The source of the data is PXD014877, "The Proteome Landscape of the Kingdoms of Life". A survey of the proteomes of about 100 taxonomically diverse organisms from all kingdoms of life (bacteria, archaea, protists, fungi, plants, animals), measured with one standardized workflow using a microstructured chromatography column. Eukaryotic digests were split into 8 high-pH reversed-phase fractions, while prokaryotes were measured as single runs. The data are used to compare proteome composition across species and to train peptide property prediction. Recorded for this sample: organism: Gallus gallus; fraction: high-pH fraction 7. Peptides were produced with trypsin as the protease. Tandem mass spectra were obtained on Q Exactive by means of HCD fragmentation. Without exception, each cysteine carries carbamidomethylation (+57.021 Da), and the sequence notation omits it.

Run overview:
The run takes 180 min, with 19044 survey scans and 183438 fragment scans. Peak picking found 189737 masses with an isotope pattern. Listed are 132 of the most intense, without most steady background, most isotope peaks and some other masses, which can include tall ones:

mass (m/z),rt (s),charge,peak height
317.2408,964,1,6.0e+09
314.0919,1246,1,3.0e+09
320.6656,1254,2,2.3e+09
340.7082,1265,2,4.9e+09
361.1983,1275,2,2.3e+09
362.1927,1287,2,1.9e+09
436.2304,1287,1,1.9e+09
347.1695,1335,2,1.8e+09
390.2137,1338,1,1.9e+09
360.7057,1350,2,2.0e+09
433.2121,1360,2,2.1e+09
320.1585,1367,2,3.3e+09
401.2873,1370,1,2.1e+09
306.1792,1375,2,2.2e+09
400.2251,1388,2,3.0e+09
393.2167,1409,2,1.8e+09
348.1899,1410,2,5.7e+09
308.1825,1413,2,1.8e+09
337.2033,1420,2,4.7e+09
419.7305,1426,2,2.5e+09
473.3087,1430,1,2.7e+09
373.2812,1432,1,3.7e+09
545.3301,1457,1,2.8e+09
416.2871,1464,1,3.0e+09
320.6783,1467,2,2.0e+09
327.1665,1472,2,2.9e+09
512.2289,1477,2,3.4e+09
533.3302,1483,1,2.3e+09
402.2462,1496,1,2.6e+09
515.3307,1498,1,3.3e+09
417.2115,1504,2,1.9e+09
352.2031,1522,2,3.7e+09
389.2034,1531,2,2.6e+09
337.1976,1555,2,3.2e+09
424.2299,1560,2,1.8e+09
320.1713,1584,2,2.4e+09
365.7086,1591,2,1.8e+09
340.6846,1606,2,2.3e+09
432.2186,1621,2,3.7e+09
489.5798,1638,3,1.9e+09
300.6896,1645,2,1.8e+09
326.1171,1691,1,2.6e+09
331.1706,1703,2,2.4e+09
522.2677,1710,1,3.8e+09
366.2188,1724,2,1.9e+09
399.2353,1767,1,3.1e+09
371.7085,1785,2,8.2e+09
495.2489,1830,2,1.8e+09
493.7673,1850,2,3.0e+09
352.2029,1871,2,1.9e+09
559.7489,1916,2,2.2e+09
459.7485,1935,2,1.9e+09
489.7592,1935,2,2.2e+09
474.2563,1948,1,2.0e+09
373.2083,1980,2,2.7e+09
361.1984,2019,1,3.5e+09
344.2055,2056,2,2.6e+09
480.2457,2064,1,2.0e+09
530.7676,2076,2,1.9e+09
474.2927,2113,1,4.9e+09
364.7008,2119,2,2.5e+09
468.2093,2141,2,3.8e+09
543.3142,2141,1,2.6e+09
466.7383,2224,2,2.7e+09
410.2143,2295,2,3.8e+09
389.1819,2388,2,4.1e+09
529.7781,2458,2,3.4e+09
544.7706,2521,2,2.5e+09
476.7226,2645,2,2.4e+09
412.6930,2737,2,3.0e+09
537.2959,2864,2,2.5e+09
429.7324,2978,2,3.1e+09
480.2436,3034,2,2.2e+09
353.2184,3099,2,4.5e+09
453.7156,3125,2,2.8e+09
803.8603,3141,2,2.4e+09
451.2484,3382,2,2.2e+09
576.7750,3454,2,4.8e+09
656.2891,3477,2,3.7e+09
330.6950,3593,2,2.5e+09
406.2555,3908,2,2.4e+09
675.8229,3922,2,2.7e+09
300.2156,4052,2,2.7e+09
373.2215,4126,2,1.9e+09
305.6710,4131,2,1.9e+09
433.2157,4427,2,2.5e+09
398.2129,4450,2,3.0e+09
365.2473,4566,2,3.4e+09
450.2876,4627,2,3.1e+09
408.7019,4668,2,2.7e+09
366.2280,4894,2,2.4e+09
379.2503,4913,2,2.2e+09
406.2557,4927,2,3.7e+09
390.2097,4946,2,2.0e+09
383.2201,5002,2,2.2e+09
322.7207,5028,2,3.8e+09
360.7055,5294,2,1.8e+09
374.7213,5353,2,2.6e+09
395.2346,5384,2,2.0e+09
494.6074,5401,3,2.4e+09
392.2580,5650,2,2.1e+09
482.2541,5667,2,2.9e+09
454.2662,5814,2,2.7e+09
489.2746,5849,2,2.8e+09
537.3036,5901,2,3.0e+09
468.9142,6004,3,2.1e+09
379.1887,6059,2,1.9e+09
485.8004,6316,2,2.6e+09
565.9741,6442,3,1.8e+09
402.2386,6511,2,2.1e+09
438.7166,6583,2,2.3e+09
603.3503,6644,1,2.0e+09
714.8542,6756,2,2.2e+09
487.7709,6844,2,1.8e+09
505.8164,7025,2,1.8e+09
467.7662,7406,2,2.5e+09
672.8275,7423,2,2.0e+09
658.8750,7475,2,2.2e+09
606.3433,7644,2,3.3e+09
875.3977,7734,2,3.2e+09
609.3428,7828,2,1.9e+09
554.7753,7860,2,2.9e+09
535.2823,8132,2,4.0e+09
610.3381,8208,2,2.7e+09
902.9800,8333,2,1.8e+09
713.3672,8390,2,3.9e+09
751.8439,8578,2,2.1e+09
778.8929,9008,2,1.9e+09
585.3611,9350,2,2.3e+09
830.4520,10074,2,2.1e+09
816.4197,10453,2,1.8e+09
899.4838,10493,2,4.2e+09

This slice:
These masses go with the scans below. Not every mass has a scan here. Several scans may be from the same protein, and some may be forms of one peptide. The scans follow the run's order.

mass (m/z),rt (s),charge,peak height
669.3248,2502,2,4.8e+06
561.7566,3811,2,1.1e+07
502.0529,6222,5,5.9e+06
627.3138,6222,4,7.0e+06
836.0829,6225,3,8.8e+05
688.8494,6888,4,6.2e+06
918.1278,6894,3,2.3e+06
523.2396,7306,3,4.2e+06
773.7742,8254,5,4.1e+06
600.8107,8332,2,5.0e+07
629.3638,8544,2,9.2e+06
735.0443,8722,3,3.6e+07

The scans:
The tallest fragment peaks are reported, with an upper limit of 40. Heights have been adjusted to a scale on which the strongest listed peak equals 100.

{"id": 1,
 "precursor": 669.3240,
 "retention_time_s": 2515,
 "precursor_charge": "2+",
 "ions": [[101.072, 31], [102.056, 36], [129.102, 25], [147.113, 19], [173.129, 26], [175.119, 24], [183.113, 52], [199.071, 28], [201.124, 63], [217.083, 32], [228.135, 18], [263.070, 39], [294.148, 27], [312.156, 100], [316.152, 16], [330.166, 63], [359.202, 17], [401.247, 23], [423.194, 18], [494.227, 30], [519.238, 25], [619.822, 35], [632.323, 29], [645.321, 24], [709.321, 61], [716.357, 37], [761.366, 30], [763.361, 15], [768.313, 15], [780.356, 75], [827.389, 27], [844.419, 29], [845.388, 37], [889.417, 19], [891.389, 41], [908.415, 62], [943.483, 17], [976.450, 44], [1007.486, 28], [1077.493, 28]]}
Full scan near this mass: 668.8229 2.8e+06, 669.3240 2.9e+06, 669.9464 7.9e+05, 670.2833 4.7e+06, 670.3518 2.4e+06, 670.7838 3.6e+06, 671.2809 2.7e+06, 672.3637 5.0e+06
Possible sequences:
1. LSEVQASQAEM(ox)K via the M+1 peak (near certain, 99%)
From: Activating signal cointegrator 1 complex subunit 3 (DHX37, A0A8V0Z9G4)
What each peak is: Imm-Q = 101.072 | Imm-E = 102.056 | y1-H2O = 129.102 | y1 = 147.113 | a2 = 173.129 | b2-H2O = 183.113 | internal-SE-H2O = 199.071 | b2 = 201.124 | internal-SE = 217.083 | internal-VQ = 228.135 | y2 = 294.148 | b3-H2O = 312.156 | internal-SEV = 316.152 | b3 = 330.166 | y3 = 423.194 | y4 = 494.227 | y6-CH4SO = 645.321 | y6 = 709.321 | y7-CH4SO = 716.357 | y7 = 780.356 | y8-CH4SO = 844.419 | y8-NH3 = 891.389 | y8 = 908.415 | y9-CH4SO = 943.483 | y9 = 1007.486

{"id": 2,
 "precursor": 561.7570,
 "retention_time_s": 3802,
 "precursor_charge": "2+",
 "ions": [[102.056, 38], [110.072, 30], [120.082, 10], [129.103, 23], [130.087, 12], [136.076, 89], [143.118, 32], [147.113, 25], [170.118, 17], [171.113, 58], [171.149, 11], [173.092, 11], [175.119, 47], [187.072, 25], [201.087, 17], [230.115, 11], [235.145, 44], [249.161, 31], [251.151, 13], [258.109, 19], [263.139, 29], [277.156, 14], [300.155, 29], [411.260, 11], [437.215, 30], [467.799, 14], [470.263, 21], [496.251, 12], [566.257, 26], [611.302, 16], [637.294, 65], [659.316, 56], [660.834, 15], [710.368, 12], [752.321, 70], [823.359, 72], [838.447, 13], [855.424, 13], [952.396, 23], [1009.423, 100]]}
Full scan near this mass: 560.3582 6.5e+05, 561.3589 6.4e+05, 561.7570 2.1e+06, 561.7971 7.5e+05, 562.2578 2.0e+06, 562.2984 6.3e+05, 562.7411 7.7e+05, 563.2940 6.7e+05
Possible sequences:
1. LGEADAEFDR (near certain, 99%)
From: non-specific serine/threonine protein kinase (SIK3, A0A8V1A7E9)
What each peak is: Imm-E = 102.056 | Imm-F = 120.082 | a2 = 143.118 | b2 = 171.113 | internal-EA-CO = 173.092 | y1 = 175.119 | internal-GE = 187.072 | internal-EA = 201.087 | internal-GEA = 258.109 | b3 = 300.155 | y3 = 437.215 | y4 = 566.257 | y5 = 637.294 | y6 = 752.321 | y7 = 823.359 | y8 = 952.396 | y9 = 1009.423

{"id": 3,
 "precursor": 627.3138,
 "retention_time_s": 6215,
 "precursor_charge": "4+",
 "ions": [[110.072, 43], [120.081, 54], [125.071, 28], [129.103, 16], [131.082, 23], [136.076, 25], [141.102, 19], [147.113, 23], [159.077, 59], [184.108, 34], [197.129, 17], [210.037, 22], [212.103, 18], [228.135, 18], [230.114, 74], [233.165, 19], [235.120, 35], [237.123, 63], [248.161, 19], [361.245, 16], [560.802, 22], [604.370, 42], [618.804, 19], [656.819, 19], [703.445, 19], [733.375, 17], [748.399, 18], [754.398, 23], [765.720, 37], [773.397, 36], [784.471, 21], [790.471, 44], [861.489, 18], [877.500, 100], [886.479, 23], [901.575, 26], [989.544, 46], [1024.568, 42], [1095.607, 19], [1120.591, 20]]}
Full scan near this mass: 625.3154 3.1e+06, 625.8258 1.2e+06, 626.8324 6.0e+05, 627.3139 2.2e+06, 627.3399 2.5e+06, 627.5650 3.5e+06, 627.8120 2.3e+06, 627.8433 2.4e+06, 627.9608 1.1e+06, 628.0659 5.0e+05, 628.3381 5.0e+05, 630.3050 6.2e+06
Possible sequences:
1. NPPANYDQVHLHPHLFPEQPR (very likely, 90%)
From: non-specific serine/threonine protein kinase (SIK3, A0A8V1A7E9)
What each peak is: Imm-H = 110.072 | Imm-F = 120.081 | Imm-Y = 136.076 | a2 = 184.108 | b2 = 212.103 | y9²⁺ = 560.802 | y18³⁺ = 733.375 | y12²⁺ = 754.398 | y19³⁺ = 765.720 | y6 = 773.397 | y7 = 886.479 | y9 = 1120.591

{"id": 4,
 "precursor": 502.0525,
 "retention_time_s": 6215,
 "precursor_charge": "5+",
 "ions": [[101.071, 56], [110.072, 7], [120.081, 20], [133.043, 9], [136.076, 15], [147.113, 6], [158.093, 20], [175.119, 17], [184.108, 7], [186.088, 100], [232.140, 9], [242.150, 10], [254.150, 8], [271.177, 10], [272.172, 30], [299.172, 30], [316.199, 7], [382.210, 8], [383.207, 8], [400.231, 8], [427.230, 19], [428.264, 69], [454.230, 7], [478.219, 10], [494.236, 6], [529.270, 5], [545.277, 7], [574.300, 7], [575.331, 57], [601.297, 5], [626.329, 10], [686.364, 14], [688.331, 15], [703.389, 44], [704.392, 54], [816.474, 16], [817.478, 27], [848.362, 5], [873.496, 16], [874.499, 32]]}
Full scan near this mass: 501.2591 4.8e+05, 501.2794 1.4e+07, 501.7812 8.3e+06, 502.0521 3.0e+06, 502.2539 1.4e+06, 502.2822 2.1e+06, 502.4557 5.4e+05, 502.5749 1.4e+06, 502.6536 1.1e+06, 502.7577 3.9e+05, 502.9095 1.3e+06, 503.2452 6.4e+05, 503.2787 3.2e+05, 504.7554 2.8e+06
Possible sequences:
1. NPPANYDQVHLHPHLFPEQPR (very likely, 90%)
From: non-specific serine/threonine protein kinase (SIK3, A0A8V1A7E9)
What each peak is: Imm-Q = 101.071 | Imm-H = 110.072 | Imm-F = 120.081 | Imm-Y = 136.076 | y1-NH3 = 158.093 | y1 = 175.119 | a2 = 184.108 | y2 = 272.172 | y3-NH3 = 383.207 | y3 = 400.231 | b5 = 494.236 | y4 = 529.270 | y5 = 626.329

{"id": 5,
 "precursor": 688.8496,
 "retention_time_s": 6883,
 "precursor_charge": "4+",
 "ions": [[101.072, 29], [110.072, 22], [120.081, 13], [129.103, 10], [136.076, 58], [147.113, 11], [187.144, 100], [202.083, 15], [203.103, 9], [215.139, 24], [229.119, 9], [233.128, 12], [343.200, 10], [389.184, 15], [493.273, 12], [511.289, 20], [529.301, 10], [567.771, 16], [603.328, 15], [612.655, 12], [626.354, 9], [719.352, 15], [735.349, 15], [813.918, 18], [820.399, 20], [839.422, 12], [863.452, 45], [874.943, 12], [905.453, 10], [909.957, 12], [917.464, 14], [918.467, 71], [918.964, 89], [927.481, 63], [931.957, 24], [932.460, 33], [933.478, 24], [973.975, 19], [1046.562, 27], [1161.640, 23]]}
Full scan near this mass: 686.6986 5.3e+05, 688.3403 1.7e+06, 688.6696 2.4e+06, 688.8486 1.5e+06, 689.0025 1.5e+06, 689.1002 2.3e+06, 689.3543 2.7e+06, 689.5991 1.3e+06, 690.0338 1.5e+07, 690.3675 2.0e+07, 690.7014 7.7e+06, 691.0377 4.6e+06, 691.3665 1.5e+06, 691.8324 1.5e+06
Possible sequences:
1. QSLSLPYQSADTYHPQNSPQHLLK (very likely, 90%)
From: non-specific serine/threonine protein kinase (SIK3, A0A8V1A7E9)
What each peak is: a1 = 101.072 | Imm-H = 110.072 | y1-H2O = 129.103 | Imm-Y = 136.076 | y1 = 147.113 | y3²⁺ = 187.144 | internal-NS = 202.083 | internal-PYQ = 389.184 | b5-H2O = 511.289 | b5 = 529.301 | b6 = 626.354 | y14²⁺ = 839.422 | y15²⁺ = 874.943 | y16-NH3²⁺ = 909.957 | b8 = 917.464 | y16²⁺ = 918.467 | y16²⁺ isotope = 918.964 | y17-NH3²⁺ = 973.975 | y9-H2O = 1046.562 | y10 = 1161.640

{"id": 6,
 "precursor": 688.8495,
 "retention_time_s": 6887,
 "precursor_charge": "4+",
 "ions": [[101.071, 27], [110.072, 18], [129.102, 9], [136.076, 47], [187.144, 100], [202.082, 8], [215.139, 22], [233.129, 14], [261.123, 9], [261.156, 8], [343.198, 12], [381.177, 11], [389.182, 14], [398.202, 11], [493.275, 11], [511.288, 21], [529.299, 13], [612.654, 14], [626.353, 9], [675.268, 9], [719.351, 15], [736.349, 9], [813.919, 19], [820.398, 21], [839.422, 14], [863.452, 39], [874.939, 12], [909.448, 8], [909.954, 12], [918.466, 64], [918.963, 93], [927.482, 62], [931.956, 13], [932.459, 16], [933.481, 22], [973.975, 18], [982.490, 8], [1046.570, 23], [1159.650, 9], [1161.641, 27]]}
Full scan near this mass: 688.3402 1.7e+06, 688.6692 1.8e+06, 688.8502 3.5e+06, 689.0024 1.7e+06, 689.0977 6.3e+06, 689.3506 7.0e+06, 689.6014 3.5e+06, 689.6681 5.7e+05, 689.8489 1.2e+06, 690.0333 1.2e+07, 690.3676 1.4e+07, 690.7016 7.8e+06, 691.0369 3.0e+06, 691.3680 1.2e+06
The same precursor as scan 5 and at about the same time. The peaks in common include scan 5's b5, b6, y3²⁺, y10, y14²⁺, y15²⁺ and y16²⁺.
Possible sequences:
1. QSLSLPYQSADTYHPQNSPQHLLK (very likely, 90%)
From: non-specific serine/threonine protein kinase (SIK3, A0A8V1A7E9)
What each peak is: a1 = 101.071 | Imm-H = 110.072 | y1-H2O = 129.102 | Imm-Y = 136.076 | y3²⁺ = 187.144 | internal-NS = 202.082 | internal-PY-CO = 233.129 | internal-PY = 261.123 | internal-PYQ = 389.182 | b4-H2O = 398.202 | b5-H2O = 511.288 | b5 = 529.299 | b6 = 626.353 | y14²⁺ = 839.422 | y15²⁺ = 874.939 | y16-H2O²⁺ = 909.448 | y16-NH3²⁺ = 909.954 | y16²⁺ = 918.466 | y16²⁺ isotope = 918.963 | y17-NH3²⁺ = 973.975 | y17²⁺ = 982.490 | y9-H2O = 1046.570 | y10 = 1161.641

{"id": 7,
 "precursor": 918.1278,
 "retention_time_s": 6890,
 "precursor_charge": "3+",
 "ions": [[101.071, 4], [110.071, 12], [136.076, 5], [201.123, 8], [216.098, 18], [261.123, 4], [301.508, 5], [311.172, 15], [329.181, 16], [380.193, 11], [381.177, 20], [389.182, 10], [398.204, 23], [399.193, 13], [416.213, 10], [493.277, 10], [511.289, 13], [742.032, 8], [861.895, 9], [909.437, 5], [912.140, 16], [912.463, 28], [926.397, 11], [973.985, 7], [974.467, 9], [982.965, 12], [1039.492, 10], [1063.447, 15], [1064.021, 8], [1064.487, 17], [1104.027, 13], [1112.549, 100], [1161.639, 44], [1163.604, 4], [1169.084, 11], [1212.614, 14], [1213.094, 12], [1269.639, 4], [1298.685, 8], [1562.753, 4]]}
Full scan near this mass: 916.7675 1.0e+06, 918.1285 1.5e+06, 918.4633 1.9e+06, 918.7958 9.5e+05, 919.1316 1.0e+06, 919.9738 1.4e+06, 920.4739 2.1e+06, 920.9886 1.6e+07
Possible sequences:
1. QSLSLPYQSADTYHPQNSPQHLLK (very likely, 90%)
From: non-specific serine/threonine protein kinase (SIK3, A0A8V1A7E9)
What each peak is: a1 = 101.071 | Imm-H = 110.071 | Imm-Y = 136.076 | internal-SL = 201.123 | b2 = 216.098 | internal-PY = 261.123 | b3-H2O = 311.172 | b3 = 329.181 | internal-PYQ = 389.182 | b4-H2O = 398.204 | b4-NH3 = 399.193 | b4 = 416.213 | b5-H2O = 511.289 | y16-H2O²⁺ = 909.437 | p-H2O³⁺ = 912.140 | p-NH3³⁺ = 912.463 | y17-NH3²⁺ = 973.985 | y18²⁺ = 1064.021 | y19-NH3²⁺ = 1104.027 | y19²⁺ = 1112.549 | y10 = 1161.639 | y20²⁺ = 1169.084 | y21²⁺ = 1212.614 | y11 = 1298.685

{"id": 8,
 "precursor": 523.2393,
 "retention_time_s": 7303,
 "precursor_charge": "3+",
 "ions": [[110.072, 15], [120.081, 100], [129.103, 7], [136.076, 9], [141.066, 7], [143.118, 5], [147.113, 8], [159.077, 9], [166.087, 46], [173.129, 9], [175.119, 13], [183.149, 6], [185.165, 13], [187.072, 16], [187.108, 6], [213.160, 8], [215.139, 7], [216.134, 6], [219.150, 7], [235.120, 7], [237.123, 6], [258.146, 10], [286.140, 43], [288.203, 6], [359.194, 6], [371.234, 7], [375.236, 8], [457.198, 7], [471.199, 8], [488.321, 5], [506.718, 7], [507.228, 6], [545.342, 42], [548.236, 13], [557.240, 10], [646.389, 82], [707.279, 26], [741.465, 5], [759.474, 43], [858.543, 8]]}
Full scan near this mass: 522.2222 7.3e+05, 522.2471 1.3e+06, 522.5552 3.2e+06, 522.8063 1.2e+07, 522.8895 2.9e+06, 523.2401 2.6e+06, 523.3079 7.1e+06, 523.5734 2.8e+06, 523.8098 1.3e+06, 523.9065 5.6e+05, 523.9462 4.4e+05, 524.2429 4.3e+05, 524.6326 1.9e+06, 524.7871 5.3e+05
Possible sequences:
1. YSFHGDPHATFAAF (very likely, 85%)
2. something else (long shot, 15%)
From: DnaJ heat shock protein family (Hsp40) member B4 (DNAJB4, F1NKV0)
What each peak is: Imm-H = 110.072 | Imm-F = 120.081 | Imm-Y = 136.076 | y1 = 166.087 | y2 = 237.123 | b8²⁺ = 471.199 | b9²⁺ = 506.718 | b10-H2O²⁺ = 548.236 | b10²⁺ = 557.240 | b6 = 707.279

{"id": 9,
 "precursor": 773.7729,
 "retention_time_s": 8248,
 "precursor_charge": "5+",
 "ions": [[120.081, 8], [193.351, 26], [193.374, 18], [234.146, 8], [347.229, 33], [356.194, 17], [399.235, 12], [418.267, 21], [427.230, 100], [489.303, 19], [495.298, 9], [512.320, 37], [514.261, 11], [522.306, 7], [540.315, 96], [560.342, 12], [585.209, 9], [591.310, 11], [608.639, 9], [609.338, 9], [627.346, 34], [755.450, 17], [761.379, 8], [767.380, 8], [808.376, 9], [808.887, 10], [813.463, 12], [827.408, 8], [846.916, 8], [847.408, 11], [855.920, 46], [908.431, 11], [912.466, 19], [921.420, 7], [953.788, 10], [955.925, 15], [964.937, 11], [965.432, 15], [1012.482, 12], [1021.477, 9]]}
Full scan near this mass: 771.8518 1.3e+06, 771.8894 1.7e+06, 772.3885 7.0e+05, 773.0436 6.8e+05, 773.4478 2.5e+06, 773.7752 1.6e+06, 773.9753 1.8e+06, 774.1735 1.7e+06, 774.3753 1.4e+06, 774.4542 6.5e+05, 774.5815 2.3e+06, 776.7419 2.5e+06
Possible sequences:
1. GCHETPLLVNAGGHGDPESLLGTANHVQELGTHQYR (very likely, 90%)
From: non-specific serine/threonine protein kinase (SIK3, A0A8V1A7E9)
What each peak is: b5 = 585.209 | y16³⁺ = 608.639 | y6 = 761.379 | b16²⁺ = 808.376 | y14²⁺ = 827.408 | y15-H2O²⁺ = 846.916 | y15-NH3²⁺ = 847.408 | y15²⁺ = 855.920 | b8 = 908.431 | y16²⁺ = 912.466 | b18²⁺ = 921.420 | b19-H2O²⁺ = 955.925 | b19²⁺ = 964.937 | b19²⁺ isotope = 965.432 | b20-H2O²⁺ = 1012.482 | b20²⁺ = 1021.477

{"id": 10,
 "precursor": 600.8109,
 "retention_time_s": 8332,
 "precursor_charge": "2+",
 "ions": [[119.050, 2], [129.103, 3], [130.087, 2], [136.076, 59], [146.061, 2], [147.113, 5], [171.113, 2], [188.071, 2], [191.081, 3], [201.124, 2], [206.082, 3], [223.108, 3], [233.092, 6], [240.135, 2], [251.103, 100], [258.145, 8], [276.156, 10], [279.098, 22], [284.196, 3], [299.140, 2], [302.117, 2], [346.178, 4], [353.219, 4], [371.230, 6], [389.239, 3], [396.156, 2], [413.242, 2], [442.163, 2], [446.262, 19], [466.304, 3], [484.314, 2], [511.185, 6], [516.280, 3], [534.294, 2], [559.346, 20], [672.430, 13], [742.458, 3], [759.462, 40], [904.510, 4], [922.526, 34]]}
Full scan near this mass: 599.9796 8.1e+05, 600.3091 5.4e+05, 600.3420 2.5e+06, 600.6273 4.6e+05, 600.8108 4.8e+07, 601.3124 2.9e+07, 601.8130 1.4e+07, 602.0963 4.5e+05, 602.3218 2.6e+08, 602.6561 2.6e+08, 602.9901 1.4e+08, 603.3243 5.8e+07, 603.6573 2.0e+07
Possible sequences:
1. DYYSILGIEK (near certain, 99%)
From: DnaJ heat shock protein family (Hsp40) member B4 (DNAJB4, F1NKV0)
What each peak is: y1-H2O = 129.103 | y1-NH3 = 130.087 | Imm-Y = 136.076 | y1 = 147.113 | internal-LG = 171.113 | internal-SI = 201.124 | a2 = 251.103 | y2-H2O = 258.145 | y2 = 276.156 | b2 = 279.098 | internal-ILG = 284.196 | y3-H2O = 371.230 | y3 = 389.239 | internal-LGIE = 413.242 | b3 = 442.163 | y4 = 446.262 | b4-H2O = 511.185 | y9-H2O²⁺ = 534.294 | y5 = 559.346 | y6 = 672.430 | y7 = 759.462 | y8-H2O = 904.510 | y8 = 922.526

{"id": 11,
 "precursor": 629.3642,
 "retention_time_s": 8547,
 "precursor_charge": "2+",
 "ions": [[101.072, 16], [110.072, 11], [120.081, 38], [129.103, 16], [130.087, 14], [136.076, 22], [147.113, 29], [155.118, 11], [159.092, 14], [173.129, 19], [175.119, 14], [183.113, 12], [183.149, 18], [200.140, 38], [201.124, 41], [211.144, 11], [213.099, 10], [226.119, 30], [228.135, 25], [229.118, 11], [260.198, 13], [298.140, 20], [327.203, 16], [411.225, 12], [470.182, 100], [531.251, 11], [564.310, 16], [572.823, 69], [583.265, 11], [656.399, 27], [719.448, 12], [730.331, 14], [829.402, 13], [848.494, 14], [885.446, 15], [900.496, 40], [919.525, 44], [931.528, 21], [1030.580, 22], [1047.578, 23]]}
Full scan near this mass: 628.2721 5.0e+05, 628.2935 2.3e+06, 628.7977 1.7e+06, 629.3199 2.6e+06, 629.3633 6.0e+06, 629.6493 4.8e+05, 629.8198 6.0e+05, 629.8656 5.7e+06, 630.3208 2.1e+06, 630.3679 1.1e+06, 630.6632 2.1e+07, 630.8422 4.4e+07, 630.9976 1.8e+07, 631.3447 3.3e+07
Possible sequences:
1. LPQAEFAQLIK (near certain, 99%)
From: non-specific serine/threonine protein kinase (SIK3, A0A8V1A7E9)
What each peak is: Imm-Q = 101.072 | Imm-F = 120.081 | y1-H2O = 129.103 | y1-NH3 = 130.087 | y1 = 147.113 | a2 = 183.149 | b2 = 211.144 | y2 = 260.198 | y10-NH3²⁺ = 564.310 | y10²⁺ = 572.823 | y6 = 719.448 | y7 = 848.494 | b8 = 885.446 | y8 = 919.525 | y9 = 1047.578

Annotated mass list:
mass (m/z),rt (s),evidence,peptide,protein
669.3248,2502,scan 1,LSEVQASQAEM(ox)K via the M+1 peak,DHX37
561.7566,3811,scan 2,LGEADAEFDR,SIK3
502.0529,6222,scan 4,NPPANYDQVHLHPHLFPEQPR,SIK3
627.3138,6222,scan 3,NPPANYDQVHLHPHLFPEQPR,SIK3
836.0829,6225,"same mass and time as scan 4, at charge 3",NPPANYDQVHLHPHLFPEQPR,SIK3
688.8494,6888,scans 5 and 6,QSLSLPYQSADTYHPQNSPQHLLK,SIK3
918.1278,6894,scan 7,QSLSLPYQSADTYHPQNSPQHLLK,SIK3
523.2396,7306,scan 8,YSFHGDPHATFAAF,DNAJB4
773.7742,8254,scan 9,GCHETPLLVNAGGHGDPESLLGTANHVQELGTHQYR,SIK3
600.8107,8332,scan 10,DYYSILGIEK,DNAJB4
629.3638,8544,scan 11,LPQAEFAQLIK,SIK3
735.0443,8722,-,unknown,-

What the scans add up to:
- Scans 2, 3, 4, 5, 6, 7, 9 and 11: 5 peptides of non-specific serine/threonine protein kinase (SIK3, A0A8V1A7E9). These scans cover residues 293-302, 909-929, 1017-1027, 1069-1092 and 1148-1183 of its 1349 residues.
- Scans 8 and 10: 2 peptides of DnaJ heat shock protein family (Hsp40) member B4 (DNAJB4, F1NKV0). These scans cover residues 4-13 and 88-101 of its 339 residues.